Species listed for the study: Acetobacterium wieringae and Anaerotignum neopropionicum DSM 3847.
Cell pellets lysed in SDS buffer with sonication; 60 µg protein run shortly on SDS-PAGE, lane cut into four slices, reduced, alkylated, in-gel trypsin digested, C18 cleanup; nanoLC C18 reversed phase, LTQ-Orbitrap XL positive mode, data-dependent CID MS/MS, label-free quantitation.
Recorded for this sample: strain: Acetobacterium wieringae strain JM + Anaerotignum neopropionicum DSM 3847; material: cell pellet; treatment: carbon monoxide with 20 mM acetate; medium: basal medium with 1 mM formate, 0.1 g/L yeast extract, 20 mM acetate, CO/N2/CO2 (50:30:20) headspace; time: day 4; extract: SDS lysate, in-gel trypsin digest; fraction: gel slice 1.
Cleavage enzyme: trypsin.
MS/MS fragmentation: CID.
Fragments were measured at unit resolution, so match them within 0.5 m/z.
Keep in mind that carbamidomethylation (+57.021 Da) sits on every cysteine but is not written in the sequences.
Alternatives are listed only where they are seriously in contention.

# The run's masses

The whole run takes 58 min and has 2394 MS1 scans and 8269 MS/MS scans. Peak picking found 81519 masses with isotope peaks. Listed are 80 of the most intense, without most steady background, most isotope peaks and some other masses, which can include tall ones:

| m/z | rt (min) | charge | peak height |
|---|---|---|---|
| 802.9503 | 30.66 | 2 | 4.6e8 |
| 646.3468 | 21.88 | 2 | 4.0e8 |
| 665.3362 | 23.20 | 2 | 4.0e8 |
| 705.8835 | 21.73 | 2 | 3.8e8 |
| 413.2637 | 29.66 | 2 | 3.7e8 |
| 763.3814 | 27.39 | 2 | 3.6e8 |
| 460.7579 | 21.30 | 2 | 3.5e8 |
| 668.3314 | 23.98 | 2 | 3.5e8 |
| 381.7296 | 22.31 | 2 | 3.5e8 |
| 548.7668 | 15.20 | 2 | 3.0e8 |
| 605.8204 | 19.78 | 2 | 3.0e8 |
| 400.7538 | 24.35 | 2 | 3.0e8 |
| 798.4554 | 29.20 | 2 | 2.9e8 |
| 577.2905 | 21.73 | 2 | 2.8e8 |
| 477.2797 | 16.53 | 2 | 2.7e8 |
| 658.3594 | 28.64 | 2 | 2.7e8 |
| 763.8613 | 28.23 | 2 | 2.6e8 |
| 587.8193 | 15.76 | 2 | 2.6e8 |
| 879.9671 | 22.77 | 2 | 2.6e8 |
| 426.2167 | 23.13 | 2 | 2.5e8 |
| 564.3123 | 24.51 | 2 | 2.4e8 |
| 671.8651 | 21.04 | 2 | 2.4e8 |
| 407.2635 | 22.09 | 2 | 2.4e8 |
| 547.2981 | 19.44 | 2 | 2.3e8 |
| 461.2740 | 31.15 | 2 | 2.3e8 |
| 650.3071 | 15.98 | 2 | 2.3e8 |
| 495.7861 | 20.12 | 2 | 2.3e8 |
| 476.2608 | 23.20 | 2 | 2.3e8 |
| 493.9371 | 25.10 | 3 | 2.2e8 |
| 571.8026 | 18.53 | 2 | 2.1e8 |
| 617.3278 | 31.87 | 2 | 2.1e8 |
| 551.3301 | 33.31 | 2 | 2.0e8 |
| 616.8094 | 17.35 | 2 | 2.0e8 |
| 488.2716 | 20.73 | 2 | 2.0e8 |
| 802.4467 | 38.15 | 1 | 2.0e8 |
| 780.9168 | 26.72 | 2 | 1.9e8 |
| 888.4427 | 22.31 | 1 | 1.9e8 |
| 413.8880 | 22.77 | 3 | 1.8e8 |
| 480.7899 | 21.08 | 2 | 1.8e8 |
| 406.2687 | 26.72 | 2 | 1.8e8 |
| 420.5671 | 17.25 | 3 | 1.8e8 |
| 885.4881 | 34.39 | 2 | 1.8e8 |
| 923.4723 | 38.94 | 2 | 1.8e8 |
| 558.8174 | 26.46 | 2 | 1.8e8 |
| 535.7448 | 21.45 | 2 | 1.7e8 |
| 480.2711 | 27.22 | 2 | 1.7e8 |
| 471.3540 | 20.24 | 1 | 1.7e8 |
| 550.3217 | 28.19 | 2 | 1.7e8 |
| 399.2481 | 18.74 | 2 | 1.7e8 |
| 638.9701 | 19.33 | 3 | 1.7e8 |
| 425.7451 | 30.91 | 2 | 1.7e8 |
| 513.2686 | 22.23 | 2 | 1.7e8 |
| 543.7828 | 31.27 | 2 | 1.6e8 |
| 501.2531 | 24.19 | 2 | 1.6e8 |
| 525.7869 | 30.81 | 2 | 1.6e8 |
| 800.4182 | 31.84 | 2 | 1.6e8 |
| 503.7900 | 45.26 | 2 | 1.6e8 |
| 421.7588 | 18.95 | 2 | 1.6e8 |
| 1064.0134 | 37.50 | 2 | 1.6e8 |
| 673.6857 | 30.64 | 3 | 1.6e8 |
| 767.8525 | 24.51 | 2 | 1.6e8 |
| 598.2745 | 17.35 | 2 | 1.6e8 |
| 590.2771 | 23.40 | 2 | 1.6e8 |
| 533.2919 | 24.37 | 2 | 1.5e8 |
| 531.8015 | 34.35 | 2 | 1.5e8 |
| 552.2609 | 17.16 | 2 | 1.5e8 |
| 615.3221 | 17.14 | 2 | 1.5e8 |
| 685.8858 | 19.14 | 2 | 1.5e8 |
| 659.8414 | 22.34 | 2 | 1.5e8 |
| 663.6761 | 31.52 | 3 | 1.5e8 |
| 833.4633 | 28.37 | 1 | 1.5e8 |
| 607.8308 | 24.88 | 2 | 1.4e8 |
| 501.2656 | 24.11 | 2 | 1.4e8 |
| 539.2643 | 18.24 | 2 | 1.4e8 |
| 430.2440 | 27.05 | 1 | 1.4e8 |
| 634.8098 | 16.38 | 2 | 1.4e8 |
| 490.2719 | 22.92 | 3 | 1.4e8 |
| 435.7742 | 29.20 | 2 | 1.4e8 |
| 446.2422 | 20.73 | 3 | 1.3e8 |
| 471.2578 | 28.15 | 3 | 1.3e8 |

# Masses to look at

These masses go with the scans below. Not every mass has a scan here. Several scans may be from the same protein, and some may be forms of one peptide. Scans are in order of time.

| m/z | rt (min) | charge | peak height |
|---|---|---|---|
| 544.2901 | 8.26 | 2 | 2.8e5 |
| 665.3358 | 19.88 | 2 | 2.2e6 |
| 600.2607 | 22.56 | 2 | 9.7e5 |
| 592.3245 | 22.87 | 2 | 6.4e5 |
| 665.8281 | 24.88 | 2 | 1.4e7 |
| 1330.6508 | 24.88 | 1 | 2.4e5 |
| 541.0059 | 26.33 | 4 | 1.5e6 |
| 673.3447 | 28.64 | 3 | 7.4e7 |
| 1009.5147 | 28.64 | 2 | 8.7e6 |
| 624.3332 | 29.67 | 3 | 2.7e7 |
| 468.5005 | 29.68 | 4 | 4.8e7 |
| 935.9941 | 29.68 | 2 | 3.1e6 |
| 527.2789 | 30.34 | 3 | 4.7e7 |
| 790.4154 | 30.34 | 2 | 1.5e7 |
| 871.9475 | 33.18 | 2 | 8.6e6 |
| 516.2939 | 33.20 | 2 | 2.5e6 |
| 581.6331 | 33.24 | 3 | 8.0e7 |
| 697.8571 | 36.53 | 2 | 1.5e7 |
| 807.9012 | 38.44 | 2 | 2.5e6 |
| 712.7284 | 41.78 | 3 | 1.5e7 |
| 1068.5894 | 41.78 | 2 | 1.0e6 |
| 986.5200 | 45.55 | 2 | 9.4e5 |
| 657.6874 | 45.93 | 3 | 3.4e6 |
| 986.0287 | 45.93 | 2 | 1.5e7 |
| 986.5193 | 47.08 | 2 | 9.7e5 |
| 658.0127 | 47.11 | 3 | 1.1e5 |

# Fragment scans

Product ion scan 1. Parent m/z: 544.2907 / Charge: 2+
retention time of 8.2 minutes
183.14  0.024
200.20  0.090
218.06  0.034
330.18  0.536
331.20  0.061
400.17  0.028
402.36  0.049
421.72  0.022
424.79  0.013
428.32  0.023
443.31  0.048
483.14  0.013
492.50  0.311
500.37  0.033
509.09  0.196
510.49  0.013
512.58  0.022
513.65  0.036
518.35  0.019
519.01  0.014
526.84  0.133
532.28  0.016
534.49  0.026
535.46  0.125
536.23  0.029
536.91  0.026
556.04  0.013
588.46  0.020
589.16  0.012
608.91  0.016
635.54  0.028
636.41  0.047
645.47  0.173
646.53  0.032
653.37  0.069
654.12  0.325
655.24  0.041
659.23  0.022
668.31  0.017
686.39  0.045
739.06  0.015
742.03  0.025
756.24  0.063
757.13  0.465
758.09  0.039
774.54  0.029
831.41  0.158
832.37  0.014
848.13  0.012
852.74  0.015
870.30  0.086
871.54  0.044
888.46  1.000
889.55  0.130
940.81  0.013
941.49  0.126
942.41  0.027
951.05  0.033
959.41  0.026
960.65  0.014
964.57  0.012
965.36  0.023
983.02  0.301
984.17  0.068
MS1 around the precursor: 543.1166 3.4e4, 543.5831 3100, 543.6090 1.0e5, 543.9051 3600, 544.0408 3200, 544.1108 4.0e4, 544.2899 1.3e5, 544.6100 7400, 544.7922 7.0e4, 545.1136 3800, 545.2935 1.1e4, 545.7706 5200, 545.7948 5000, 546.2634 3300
Peak labels:
218.06	y2
402.36	y4
588.46	y6
645.47	y7
774.54	y8
831.41	y9
888.46	y10
509.09	y11^2
200.20	b2
443.31	b5
500.37	b6
686.39	b8
757.13	b9
870.30	b10
941.49	b11
183.14	b2-NH3
535.46	precursor-H2O^2
646.53	y7 M+1
758.09	b9 M+1
832.37	y9 M+1
889.55	y10 M+1
942.41	b11 M+1
Best match: AKGGEGGEALAK
Match probability: 0.99

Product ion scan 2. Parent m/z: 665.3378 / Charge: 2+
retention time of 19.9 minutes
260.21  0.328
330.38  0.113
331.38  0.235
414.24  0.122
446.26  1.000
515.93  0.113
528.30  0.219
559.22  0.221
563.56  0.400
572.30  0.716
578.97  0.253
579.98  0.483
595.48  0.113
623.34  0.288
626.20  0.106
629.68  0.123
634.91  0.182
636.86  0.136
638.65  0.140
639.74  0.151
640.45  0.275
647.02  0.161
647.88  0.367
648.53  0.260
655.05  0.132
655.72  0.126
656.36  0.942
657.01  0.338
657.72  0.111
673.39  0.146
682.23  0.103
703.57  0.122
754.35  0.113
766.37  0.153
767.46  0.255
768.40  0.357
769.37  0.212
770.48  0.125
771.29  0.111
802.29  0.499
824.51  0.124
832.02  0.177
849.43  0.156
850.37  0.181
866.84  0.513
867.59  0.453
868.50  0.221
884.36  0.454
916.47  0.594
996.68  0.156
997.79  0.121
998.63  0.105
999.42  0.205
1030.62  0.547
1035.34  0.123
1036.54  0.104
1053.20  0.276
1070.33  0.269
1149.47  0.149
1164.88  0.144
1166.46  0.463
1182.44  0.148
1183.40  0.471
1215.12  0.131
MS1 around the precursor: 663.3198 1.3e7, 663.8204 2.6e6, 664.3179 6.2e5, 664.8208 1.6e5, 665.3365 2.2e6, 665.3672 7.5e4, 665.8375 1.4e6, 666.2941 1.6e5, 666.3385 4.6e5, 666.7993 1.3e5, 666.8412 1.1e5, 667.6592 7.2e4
Peak labels:
260.21	y2
331.38	y3
446.26	y4
559.22	y5
673.39	y6
802.29	y7
916.47	y8
1030.62	y9
515.93	y9^2
572.30	y10^2
414.24	b4
528.30	b5
884.36	b8
999.42	b9
1070.33	b10
1183.40	b11
754.35	b7-NH3
656.36	precursor-H2O^2
Best match: ADLNNENLDALK
Match probability: 0.99

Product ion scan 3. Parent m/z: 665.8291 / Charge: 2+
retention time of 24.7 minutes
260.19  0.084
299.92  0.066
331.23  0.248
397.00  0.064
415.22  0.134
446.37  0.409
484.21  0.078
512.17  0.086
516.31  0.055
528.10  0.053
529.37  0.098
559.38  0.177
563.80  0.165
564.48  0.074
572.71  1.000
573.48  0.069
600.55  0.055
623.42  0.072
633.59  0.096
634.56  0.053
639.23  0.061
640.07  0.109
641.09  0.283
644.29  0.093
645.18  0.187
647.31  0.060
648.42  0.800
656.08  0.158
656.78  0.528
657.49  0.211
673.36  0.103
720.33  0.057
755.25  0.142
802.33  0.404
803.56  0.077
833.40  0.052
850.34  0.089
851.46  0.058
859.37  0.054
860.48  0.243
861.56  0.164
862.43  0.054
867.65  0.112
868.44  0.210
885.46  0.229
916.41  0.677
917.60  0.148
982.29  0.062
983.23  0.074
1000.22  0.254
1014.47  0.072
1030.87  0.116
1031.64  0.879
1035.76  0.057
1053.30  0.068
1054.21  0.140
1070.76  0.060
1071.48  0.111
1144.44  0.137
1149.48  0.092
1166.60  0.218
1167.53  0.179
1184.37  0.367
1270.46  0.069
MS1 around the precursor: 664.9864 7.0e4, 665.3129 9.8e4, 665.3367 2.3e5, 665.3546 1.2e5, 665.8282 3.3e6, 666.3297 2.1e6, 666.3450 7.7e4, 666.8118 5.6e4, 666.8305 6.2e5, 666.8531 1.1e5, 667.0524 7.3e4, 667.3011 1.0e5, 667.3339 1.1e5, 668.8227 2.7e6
Against scan 2, the neutral mass is about 0.98 Da heavier. Shared peaks include scan 2's y3, y4, y5, y6, y7, y8, y9^2 and y10^2.
Peak labels:
260.19	y2
331.23	y3
446.37	y4
559.38	y5
673.36	y6
802.33	y7
916.41	y8
1031.64	y9
516.31	y9^2
1144.44	y10
572.71	y10^2
415.22	b4
529.37	b5
885.46	b8
1000.22	b9
1071.48	b10
1184.37	b11
1014.47	y9-NH3
397.00	b4-H2O
512.17	b5-NH3
755.25	b7-NH3
868.44	b8-NH3
982.29	b9-H2O
1053.30	b10-H2O
1166.60	b11-H2O
656.78	precursor-H2O^2
917.60	y8 M+1
Best match: ADLN[+0.9840]NENLDALK
Match probability: 0.90
Other possibilities: ADLNN[+0.9840]ENLDALK - 0.10
These differ only in where the modification sits.

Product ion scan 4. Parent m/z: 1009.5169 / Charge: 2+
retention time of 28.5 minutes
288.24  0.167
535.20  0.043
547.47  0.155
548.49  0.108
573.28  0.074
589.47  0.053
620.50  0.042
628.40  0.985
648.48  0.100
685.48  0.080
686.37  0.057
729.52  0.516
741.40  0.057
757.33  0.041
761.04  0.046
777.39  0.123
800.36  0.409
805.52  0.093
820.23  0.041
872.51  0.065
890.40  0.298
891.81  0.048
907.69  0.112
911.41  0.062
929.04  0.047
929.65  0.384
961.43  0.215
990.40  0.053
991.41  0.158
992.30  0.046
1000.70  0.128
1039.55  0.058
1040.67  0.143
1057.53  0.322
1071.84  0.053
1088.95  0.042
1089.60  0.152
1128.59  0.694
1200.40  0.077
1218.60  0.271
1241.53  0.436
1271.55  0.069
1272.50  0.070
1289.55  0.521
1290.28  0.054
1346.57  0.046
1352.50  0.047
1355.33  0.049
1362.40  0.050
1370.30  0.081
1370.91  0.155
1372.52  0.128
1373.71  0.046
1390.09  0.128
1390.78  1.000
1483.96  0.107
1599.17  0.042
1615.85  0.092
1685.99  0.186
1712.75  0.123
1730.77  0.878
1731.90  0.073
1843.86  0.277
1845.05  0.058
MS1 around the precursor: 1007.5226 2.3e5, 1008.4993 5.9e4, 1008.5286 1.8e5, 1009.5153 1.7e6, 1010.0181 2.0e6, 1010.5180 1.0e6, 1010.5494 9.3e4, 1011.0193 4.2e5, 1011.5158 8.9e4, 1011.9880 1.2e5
Peak labels:
288.24	y2
628.40	y5
729.52	y6
800.36	y7
929.65	y8
1057.53	y9
1128.59	y10
1241.53	y11
1370.91	y12
1483.96	y13
1685.99	y15
907.69	y16^2
535.20	b5
648.48	b6
777.39	b7
890.40	b8
961.43	b9
1089.60	b10
1218.60	b11
1289.55	b12
1390.78	b13
1615.85	b15
1730.77	b16
1843.86	b17
911.41	y8-H2O
1039.55	y9-H2O
1352.50	y12-H2O
872.51	b8-H2O
1200.40	b11-H2O
1271.55	b12-H2O
1272.50	b12-NH3
1372.52	b13-H2O
1712.75	b16-H2O
620.50	a6
1000.70	precursor-H2O^2
1731.90	b16 M+1
1845.05	b17 M+1
Best match: GFKSDIEIAQEATPQDIR
Match probability: 0.99

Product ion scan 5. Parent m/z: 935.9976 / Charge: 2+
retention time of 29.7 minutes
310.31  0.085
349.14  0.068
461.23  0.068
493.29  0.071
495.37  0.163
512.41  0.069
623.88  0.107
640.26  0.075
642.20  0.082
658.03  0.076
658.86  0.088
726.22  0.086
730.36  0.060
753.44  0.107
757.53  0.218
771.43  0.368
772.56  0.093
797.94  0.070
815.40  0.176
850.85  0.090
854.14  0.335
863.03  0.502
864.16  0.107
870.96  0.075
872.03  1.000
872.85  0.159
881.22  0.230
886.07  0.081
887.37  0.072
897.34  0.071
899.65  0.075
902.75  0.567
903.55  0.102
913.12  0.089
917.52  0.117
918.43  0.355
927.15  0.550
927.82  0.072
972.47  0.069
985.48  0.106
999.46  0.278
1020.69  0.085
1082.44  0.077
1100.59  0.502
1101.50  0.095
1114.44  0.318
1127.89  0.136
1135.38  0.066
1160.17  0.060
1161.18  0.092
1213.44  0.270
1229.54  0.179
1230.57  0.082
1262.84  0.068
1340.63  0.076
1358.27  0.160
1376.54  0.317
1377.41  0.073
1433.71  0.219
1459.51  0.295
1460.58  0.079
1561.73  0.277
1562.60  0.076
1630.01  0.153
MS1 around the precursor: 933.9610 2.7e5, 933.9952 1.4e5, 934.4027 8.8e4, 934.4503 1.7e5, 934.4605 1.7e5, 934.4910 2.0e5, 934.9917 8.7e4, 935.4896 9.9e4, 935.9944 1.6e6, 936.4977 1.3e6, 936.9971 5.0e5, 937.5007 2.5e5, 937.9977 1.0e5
Peak labels:
310.31	y2
771.43	y6
999.46	y8
1114.44	y9
1229.54	y10
1459.51	y12
730.36	y12^2
815.40	y14^2
872.03	y15^2
642.20	b6
757.53	b7
985.48	b9
493.29	b9^2
1100.59	b10
1213.44	b11
1376.54	b12
1433.71	b13
1561.73	b14
640.26	y5-H2O
753.44	y6-H2O
1340.63	y11-H2O
1082.44	b10-H2O
495.37	y4 or b5-H2O
863.03	b15^2 or y15-H2O^2
927.15	precursor-H2O^2
772.56	y6 M+1
1101.50	b10 M+1
1230.57	y10 M+1
1377.41	b12 M+1
1460.58	y12 M+1
1562.60	b14 M+1
Best match: KLGLTEDDLDLYGKYK
Match probability: 0.99

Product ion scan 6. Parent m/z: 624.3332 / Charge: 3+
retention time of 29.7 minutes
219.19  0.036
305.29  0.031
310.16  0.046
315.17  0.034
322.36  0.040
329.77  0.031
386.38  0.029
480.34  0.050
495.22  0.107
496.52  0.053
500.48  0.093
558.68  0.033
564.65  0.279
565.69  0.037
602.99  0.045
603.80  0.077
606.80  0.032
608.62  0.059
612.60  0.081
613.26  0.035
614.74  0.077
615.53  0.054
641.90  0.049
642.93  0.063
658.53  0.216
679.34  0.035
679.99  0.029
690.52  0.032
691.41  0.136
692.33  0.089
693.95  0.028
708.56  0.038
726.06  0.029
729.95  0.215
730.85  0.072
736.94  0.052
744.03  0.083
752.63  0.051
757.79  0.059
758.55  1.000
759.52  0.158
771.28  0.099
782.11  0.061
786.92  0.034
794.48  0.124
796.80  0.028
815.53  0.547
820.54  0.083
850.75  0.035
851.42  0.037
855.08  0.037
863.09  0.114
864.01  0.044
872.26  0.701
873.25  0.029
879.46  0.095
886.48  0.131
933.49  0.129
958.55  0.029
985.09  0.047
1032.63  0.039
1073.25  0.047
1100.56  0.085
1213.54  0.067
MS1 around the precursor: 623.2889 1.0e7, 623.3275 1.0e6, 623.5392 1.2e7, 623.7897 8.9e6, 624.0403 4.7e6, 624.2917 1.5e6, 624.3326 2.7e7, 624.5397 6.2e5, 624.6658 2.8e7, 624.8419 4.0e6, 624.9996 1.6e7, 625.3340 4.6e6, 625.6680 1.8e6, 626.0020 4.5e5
The same neutral mass as scan 5, at another charge and at about the same time. Shared peaks include scan 5's b10, b11, y2, y6 and y14^2.
Peak labels:
310.16	y2
495.22	y4
658.53	y5
771.28	y6
886.48	y7
500.48	y8^2
786.92	y13^2
815.53	y14^2
1100.56	b10
1213.54	b11
863.09	b15^2 or y15-H2O^2
872.26	y15^2 or b8
Best match: KLGLTEDDLDLYGKYK
Match probability: 0.99

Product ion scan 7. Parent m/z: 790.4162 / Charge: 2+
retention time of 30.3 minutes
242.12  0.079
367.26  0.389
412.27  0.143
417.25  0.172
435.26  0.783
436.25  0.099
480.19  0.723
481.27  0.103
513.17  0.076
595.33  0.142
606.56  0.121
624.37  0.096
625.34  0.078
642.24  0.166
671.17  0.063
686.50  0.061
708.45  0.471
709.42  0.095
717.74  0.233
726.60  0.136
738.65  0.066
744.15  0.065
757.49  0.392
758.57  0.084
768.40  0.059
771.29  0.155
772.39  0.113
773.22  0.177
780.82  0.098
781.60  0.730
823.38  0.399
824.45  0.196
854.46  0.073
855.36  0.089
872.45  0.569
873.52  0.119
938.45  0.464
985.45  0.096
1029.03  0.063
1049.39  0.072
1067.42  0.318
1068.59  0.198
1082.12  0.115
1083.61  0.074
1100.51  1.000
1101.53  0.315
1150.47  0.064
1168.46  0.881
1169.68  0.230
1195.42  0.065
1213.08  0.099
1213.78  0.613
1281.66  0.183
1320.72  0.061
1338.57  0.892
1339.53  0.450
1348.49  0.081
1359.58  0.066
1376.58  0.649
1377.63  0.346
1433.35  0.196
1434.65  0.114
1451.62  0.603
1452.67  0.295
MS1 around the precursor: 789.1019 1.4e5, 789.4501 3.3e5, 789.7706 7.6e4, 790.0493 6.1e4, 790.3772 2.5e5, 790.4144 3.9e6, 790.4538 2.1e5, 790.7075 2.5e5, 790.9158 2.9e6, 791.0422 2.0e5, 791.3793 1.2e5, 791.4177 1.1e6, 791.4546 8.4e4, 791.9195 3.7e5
Relative to scan 6, the neutral mass is about 291.16 Da lighter. Shared peaks include that scan's b10 and b11. Moved by the same mass: that scan's y5 to 367.26 (y3 here), y6 to 480.19 (y4 here), y7 to 595.33 (y5 here).
Peak labels:
367.26	y3
480.19	y4
595.33	y5
708.45	y6
823.38	y7
938.45	y8
1067.42	y9
1168.46	y10
1281.66	y11
1338.57	y12
1451.62	y13
726.60	y13^2
242.12	b2
412.27	b4
513.17	b5
642.24	b6
757.49	b7
872.45	b8
985.45	b9
1100.51	b10
1213.78	b11
1376.58	b12
1049.39	y9-H2O
1150.47	y10-H2O
1320.72	y12-H2O
1434.65	y13-NH3
624.37	b6-H2O
854.46	b8-H2O
855.36	b8-NH3
1083.61	b10-NH3
1195.42	b11-H2O
1359.58	b12-NH3
781.60	precursor-H2O^2
481.27	y4 M+1
709.42	y6 M+1
758.57	b7 M+1
824.45	y7 M+1
873.52	b8 M+1
1068.59	y9 M+1
1101.53	b10 M+1
1339.53	y12 M+1
1377.63	b12 M+1
1452.67	y13 M+1
Best match: KLGLTEDDLDLYGK
Match probability: 0.99

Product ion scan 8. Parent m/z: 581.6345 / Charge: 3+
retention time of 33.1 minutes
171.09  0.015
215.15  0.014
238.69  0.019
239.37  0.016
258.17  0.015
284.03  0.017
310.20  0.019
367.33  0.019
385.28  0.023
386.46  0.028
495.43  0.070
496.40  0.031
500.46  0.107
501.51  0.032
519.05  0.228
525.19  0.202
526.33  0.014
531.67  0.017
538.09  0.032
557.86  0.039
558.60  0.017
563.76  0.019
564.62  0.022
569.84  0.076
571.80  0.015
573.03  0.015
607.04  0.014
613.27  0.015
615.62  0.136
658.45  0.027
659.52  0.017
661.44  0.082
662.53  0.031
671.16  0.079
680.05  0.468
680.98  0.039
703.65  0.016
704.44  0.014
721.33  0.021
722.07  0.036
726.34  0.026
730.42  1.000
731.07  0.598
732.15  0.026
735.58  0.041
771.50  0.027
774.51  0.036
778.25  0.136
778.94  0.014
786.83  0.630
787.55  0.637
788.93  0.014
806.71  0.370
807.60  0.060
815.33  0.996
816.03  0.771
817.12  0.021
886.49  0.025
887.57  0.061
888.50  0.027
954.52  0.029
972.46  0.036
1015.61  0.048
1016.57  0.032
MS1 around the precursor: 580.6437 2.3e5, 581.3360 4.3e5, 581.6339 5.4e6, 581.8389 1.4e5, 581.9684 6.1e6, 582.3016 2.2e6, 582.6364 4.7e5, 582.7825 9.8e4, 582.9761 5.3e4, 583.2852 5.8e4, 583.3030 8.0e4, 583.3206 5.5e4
Relative to scan 6, this peptide measures about 128.10 Da lighter. Recurring here: scan 6's y4, y5, y6, y7, y8^2, y13^2 and y14^2. Shifted by that mass: scan 6's b10 to 972.46 (b9 here).
Peak labels:
495.43	y4
658.45	y5
771.50	y6
386.46	y6^2
886.49	y7
500.46	y8^2
557.86	y9^2
615.62	y10^2
680.05	y11^2
730.42	y12^2
786.83	y13^2
525.19	y13^3
815.33	y14^2
385.28	b4
972.46	b9
519.05	y13-H2O^3
726.34	b7-H2O
954.52	b9-H2O
778.25	y13-H2O^2 or y13-NH3^2
496.40	y4 M+1
Best match: LGLTEDDLDLYGKYK
Match probability: 0.99

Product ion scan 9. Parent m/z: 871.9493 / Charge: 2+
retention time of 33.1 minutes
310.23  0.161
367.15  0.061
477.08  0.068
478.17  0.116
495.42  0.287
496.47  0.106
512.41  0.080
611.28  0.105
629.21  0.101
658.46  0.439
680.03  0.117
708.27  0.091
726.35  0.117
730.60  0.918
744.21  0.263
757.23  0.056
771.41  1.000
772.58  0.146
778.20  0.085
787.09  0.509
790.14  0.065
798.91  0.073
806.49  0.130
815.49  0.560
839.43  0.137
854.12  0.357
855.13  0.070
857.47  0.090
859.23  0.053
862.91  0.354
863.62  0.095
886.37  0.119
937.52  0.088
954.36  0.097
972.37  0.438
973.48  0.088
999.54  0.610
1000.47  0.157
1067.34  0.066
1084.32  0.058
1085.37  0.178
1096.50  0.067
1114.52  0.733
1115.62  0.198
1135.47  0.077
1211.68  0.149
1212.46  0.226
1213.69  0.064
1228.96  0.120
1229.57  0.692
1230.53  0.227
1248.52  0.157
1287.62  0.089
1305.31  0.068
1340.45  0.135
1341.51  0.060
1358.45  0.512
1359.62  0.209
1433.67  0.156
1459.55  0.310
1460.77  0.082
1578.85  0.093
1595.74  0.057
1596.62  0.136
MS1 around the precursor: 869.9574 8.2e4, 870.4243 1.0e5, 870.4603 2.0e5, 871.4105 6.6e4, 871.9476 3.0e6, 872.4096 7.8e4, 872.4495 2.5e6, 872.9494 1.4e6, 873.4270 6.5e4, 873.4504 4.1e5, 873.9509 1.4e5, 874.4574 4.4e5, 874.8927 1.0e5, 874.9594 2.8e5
The same neutral mass as scan 8, at another charge and at about the same time. The peaks in common include scan 8's y4, y5, y6, y7, y11^2, y12^2, y13^2 and y14^2.
Peak labels:
310.23	y2
495.42	y4
658.46	y5
771.41	y6
886.37	y7
999.54	y8
1114.52	y9
1229.57	y10
1358.45	y11
680.03	y11^2
1459.55	y12
730.60	y12^2
787.09	y13^2
815.49	y14^2
629.21	b6
744.21	b7
857.47	b8
972.37	b9
1085.37	b10
1248.52	b11
1433.67	b13
1596.62	b14
798.91	b14^2
477.08	y4-H2O
478.17	y4-NH3
1096.50	y9-H2O
1212.46	y10-NH3
806.49	y14-H2O^2
367.15	b4-H2O
611.28	b6-H2O
726.35	b7-H2O
839.43	b8-H2O
954.36	b9-H2O
1067.34	b10-H2O
1287.62	b12-H2O
1578.85	b14-H2O
862.91	precursor-H2O^2
496.47	y4 M+1
772.58	y6 M+1
973.48	b9 M+1
1000.47	y8 M+1
1115.62	y9 M+1
1359.62	y11 M+1
Best match: LGLTEDDLDLYGKYK
Match probability: 0.99

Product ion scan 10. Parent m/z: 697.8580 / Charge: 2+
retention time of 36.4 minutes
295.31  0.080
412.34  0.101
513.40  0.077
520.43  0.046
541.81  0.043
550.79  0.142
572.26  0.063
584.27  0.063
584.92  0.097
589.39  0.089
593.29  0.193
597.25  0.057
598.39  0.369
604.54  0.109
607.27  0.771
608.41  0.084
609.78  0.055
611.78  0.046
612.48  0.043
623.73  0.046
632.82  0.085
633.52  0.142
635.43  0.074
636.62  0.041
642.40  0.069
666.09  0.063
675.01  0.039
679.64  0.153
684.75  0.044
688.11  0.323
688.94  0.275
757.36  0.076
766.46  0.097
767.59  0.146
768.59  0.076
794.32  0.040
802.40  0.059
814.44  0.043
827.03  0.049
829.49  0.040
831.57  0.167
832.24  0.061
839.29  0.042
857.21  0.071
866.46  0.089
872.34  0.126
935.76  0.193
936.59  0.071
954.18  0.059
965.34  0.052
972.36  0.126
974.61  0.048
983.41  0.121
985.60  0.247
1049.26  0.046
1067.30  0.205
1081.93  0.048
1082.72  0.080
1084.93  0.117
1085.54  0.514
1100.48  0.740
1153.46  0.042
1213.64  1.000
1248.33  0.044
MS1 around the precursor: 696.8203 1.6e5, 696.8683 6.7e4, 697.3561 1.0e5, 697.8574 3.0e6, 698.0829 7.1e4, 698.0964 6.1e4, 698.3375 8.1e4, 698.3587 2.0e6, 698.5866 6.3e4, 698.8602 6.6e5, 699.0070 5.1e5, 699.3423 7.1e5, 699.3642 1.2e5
Relative to scan 7, the neutral mass is about 185.12 Da lighter. Recurring here: that scan's b4, b5, b6, b7, b8, b9, b10 and b11. Shifted by that mass: scan 7's y4 to 295.31 (y2 here), y10 to 983.41 (y8 here), y12 to 1153.46 (y10 here).
Peak labels:
295.31	y2
983.41	y8
1153.46	y10
412.34	b4
513.40	b5
642.40	b6
757.36	b7
872.34	b8
985.60	b9
1100.48	b10
550.79	b10^2
1213.64	b11
607.27	b11^2
965.34	y8-H2O
1082.72	b10-H2O
Best match: KLGLTEDDLDLY
Match probability: 0.99

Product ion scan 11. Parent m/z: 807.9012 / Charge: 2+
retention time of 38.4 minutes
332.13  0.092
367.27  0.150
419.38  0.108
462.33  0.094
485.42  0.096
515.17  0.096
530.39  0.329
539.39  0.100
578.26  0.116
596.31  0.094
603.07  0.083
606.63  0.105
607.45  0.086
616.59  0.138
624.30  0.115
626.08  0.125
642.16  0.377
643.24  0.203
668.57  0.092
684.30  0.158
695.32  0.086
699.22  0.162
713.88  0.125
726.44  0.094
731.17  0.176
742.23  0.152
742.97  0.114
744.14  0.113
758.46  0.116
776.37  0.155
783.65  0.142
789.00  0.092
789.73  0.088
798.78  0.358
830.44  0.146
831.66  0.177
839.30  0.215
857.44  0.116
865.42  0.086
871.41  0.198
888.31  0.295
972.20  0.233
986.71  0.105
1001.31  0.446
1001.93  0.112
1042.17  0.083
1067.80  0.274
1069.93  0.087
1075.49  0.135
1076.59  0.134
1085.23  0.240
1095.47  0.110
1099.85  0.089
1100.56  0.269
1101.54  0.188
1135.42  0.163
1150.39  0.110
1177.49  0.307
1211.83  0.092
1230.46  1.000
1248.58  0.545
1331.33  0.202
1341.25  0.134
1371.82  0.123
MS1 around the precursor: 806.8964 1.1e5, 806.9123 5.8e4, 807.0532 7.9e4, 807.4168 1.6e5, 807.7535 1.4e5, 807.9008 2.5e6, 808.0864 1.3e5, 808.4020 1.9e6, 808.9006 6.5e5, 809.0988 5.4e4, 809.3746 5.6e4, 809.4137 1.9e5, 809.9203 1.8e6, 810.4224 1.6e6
Compared with scan 8, the neutral mass is about 128.09 Da lighter. Shared peaks include that scan's b9. Moved by the same mass: that scan's y5 to 530.39 (y4 here), y7 to 758.46 (y6 here).
Peak labels:
530.39	y4
758.46	y6
871.41	y7
1230.46	y10
857.44	b8
972.20	b9
1248.58	b11
839.30	b8-H2O
367.27	y3 or b4-H2O
798.78	precursor-H2O^2
Best match: LGLTEDDLDLYGKY
Match probability: 0.99

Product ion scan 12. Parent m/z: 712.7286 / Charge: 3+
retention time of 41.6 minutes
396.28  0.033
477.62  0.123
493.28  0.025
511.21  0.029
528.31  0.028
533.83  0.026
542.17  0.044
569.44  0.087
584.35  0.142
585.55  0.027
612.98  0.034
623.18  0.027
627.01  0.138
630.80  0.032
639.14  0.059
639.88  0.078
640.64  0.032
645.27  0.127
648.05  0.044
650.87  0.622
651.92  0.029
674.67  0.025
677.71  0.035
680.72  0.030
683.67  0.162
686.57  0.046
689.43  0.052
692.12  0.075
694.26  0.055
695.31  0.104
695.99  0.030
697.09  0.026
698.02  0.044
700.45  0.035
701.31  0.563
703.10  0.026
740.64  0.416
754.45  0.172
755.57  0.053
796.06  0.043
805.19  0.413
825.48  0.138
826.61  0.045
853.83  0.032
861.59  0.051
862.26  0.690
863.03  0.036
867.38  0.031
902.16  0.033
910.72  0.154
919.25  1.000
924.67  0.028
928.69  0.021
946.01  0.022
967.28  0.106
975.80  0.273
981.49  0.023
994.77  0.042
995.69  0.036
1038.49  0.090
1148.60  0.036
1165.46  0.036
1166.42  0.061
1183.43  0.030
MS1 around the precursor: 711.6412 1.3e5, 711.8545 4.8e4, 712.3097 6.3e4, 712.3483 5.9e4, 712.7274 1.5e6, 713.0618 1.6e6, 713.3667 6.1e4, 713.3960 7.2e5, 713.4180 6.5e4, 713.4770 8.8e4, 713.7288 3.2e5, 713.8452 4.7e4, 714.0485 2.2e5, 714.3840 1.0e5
Relative to scan 2, this peptide measures about 806.50 Da heavier. The peaks in common include scan 2's b5 and b11. Moved by the same mass, divided by the ion's charge: that scan's y9^2 to 919.25 (y17^2 here), y10^2 to 975.80 (y18^2 here).
Peak labels:
584.35	y5
754.45	y7
477.62	y9^2
533.83	y10^2
569.44	y11^2
627.01	y12^2
683.67	y13^2
740.64	y14^2
805.19	y15^2
862.26	y16^2
919.25	y17^2
975.80	y18^2
650.87	y18^3
528.31	b5
1183.43	b11
511.21	b5-NH3
867.38	b8-NH3
981.49	b9-H2O
825.48	y8 or b16^2
755.57	y7 M+1
Best match: ADLNNENLDALKAGLPNLLK
Match probability: 0.99

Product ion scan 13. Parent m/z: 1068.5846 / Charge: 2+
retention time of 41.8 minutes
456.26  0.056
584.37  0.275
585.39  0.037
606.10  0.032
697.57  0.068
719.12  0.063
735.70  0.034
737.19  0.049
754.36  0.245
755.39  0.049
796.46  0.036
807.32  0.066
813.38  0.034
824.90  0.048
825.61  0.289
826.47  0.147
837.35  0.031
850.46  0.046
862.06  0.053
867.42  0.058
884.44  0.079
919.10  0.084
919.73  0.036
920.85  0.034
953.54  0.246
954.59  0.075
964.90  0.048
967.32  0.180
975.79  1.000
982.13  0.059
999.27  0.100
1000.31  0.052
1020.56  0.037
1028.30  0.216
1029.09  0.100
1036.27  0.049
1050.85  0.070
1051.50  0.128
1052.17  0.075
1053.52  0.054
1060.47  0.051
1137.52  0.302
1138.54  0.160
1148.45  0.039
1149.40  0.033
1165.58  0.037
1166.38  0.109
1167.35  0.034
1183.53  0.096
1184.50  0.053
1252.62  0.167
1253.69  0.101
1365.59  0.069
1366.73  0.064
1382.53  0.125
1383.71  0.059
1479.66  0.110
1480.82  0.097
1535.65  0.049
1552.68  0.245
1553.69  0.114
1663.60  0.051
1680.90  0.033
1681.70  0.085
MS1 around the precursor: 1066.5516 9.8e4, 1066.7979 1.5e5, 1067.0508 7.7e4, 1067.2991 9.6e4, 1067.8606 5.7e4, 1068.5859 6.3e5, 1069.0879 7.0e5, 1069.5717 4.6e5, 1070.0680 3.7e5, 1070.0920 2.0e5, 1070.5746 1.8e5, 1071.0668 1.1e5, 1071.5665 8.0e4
The same neutral mass as scan 12, in a different charge state and at about the same time. Recurring here: scan 12's b11, y5, y7, y16^2, y17^2 and y18^2.
Peak labels:
584.37	y5
697.57	y6
754.36	y7
953.54	y9
1137.52	y11
1252.62	y12
1479.66	y14
862.06	y16^2
919.10	y17^2
975.79	y18^2
884.44	b8
999.27	b9
1183.53	b11
1382.53	b13
1552.68	b15
807.32	y8-H2O
867.42	b8-NH3
982.13	b9-NH3
1165.58	b11-H2O
1166.38	b11-NH3
1535.65	b15-NH3
825.61	y8 or b16^2
585.39	y5 M+1
755.39	y7 M+1
954.59	y9 M+1
1000.31	b9 M+1
1138.54	y11 M+1
1167.35	b11-NH3 M+1
1184.50	b11 M+1
1253.69	y12 M+1
1383.71	b13 M+1
1480.82	y14 M+1
1553.69	b15 M+1
Best match: ADLNNENLDALKAGLPNLLK
Match probability: 0.99

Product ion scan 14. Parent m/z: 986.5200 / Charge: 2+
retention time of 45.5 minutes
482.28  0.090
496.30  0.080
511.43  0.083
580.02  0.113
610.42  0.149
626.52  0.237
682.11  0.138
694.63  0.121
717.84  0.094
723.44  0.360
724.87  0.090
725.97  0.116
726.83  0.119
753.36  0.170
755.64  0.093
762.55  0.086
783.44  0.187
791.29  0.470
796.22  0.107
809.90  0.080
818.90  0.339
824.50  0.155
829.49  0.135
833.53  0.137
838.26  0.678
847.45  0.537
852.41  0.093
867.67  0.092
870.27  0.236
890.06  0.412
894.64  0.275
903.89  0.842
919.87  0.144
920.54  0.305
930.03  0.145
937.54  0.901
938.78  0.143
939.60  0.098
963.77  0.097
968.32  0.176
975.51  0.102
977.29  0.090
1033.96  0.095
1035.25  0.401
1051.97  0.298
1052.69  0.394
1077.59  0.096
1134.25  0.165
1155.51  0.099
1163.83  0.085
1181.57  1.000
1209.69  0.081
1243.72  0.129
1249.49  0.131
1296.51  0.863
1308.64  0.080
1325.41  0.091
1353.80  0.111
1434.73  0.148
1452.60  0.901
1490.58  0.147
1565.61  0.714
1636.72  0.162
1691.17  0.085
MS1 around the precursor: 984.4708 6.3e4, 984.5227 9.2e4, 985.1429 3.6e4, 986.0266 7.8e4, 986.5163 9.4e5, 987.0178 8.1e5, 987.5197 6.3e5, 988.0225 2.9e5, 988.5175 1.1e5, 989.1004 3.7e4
Peak labels:
791.29	y8
920.54	y9
1035.25	y10
1134.25	y11
1249.49	y12
1490.58	y14
930.03	y18^2
482.28	b5
610.42	b6
723.44	b7
838.26	b8
937.54	b9
1052.69	b10
1181.57	b11
1296.51	b12
1452.60	b14
1565.61	b15
783.44	b15^2
1636.72	b16
818.90	b16^2
847.45	b17^2
903.89	b18^2
1434.73	b14-H2O
977.29	precursor-H2O^2
Best match: IPAAEKIDVDEN[+0.9840]GVIAGLF
Match probability: 0.98

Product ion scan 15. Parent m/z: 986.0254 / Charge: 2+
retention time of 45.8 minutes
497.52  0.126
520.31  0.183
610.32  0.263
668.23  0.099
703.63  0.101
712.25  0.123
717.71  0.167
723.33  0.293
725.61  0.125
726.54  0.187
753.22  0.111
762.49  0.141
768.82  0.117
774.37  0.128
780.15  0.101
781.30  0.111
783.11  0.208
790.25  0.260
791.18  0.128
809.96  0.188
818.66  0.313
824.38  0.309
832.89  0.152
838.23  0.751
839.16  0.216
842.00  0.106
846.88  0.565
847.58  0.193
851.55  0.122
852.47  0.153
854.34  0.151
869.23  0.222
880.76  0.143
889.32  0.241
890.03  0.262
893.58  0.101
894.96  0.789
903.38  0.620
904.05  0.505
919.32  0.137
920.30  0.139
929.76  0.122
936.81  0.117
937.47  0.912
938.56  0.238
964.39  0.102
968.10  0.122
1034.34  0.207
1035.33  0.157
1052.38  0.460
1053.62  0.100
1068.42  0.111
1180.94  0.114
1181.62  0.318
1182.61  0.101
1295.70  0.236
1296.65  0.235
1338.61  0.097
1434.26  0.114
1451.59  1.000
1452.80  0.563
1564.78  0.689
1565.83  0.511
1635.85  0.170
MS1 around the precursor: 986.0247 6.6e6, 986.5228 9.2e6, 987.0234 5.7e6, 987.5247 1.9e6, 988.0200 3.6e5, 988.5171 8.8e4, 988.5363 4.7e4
Compared with scan 14, this peptide measures about 0.99 Da lighter. Recurring here: that scan's b6, b7, b8, b9, b10, b11 and b16^2.
Peak labels:
520.31	y5
790.25	y8
919.32	y9
1034.34	y10
610.32	b6
723.33	b7
838.23	b8
937.47	b9
1052.38	b10
1181.62	b11
1295.70	b12
1451.59	b14
726.54	b14^2
1564.78	b15
1635.85	b16
818.66	b16^2
846.88	b17^2
903.38	b18^2
791.18	y8 M+1
839.16	b8 M+1
938.56	b9 M+1
1035.33	y10 M+1
1182.61	b11 M+1
1296.65	b12 M+1
1565.83	b15 M+1
Best match: IPAAEKIDVDENGVIAGLF
Match probability: 0.99

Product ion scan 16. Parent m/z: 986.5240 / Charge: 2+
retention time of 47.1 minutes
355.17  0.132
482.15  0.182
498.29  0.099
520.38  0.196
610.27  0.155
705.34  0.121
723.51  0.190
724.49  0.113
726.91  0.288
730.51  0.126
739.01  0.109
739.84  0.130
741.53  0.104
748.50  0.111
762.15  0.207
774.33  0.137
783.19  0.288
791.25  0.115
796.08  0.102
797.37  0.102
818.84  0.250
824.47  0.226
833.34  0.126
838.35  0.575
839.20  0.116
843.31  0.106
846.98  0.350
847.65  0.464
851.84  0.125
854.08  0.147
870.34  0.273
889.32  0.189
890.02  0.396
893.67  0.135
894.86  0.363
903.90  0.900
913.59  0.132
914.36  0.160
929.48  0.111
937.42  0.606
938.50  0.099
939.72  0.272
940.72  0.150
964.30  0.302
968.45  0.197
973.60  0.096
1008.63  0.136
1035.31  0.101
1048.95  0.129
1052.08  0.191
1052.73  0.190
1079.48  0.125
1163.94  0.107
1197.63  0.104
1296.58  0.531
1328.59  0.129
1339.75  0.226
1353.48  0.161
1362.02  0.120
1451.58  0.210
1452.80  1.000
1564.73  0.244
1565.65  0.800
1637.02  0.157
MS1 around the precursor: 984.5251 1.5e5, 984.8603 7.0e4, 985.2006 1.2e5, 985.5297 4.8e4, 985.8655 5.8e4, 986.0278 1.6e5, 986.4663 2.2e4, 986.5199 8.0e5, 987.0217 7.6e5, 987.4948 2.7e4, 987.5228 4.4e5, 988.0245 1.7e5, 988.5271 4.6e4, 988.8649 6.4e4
Same precursor as scan 14, but 2 min later. Recurring here: that scan's b9, b12, b14, b15, b17^2, b18^2, y8 and y10.
Peak labels:
520.38	y5
791.25	y8
1035.31	y10
482.15	b5
610.27	b6
723.51	b7
838.35	b8
937.42	b9
1296.58	b12
1353.48	b13
1452.80	b14
726.91	b14^2
1565.65	b15
847.65	b17^2
903.90	b18^2
705.34	b7-H2O
724.49	b7 M+1
839.20	b8 M+1
938.50	b9 M+1
Best match: IPAAEKIDVDEN[+0.9840]GVIAGLF
Match probability: 0.98

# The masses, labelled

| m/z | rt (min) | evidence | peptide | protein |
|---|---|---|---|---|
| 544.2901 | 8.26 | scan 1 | AKGGEGGEALAK | a variant or close relative of fhs |
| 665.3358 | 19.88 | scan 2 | ADLNNENLDALK | a variant or close relative of fhs |
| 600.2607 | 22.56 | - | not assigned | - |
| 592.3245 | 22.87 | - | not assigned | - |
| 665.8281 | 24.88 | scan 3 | ADLN[+0.9840]NENLDALK (site uncertain) | a variant or close relative of fhs |
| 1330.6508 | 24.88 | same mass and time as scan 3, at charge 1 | ADLN[+0.9840]NENLDALK (site uncertain) | a variant or close relative of fhs |
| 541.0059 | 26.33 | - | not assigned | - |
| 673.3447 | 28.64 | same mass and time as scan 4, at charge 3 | GFKSDIEIAQEATPQDIR | fhs |
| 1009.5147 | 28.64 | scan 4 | GFKSDIEIAQEATPQDIR | fhs |
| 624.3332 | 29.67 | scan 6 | KLGLTEDDLDLYGKYK | fhs |
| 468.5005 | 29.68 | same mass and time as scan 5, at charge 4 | KLGLTEDDLDLYGKYK | fhs |
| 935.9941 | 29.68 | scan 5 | KLGLTEDDLDLYGKYK | fhs |
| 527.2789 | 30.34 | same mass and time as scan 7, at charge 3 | KLGLTEDDLDLYGK | fhs |
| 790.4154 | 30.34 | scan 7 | KLGLTEDDLDLYGK | fhs |
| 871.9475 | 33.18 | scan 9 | LGLTEDDLDLYGKYK | fhs |
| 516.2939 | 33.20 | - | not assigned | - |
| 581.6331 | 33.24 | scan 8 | LGLTEDDLDLYGKYK | fhs |
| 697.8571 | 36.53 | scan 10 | KLGLTEDDLDLY | fhs |
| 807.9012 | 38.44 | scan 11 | LGLTEDDLDLYGKY | fhs |
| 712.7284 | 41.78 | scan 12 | ADLNNENLDALKAGLPNLLK | a variant or close relative of fhs |
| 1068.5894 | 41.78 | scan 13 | ADLNNENLDALKAGLPNLLK | a variant or close relative of fhs |
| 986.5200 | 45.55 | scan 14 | IPAAEKIDVDEN[+0.9840]GVIAGLF | a variant or close relative of fhs |
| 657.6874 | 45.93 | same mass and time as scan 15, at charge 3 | IPAAEKIDVDENGVIAGLF | a variant or close relative of fhs |
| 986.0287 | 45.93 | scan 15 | IPAAEKIDVDENGVIAGLF | a variant or close relative of fhs |
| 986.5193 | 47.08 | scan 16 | IPAAEKIDVDEN[+0.9840]GVIAGLF | a variant or close relative of fhs |
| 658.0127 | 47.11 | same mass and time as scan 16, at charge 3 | IPAAEKIDVDEN[+0.9840]GVIAGLF | a variant or close relative of fhs |

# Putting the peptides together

- Scans 1, 2, 3, 4, 5, 6, 7, 8, 9, 10, 11, 12, 13, 14, 15 and 16: 10 peptides of Formate--tetrahydrofolate ligase (fhs, A0ABY6HCB1) or of its close relatives.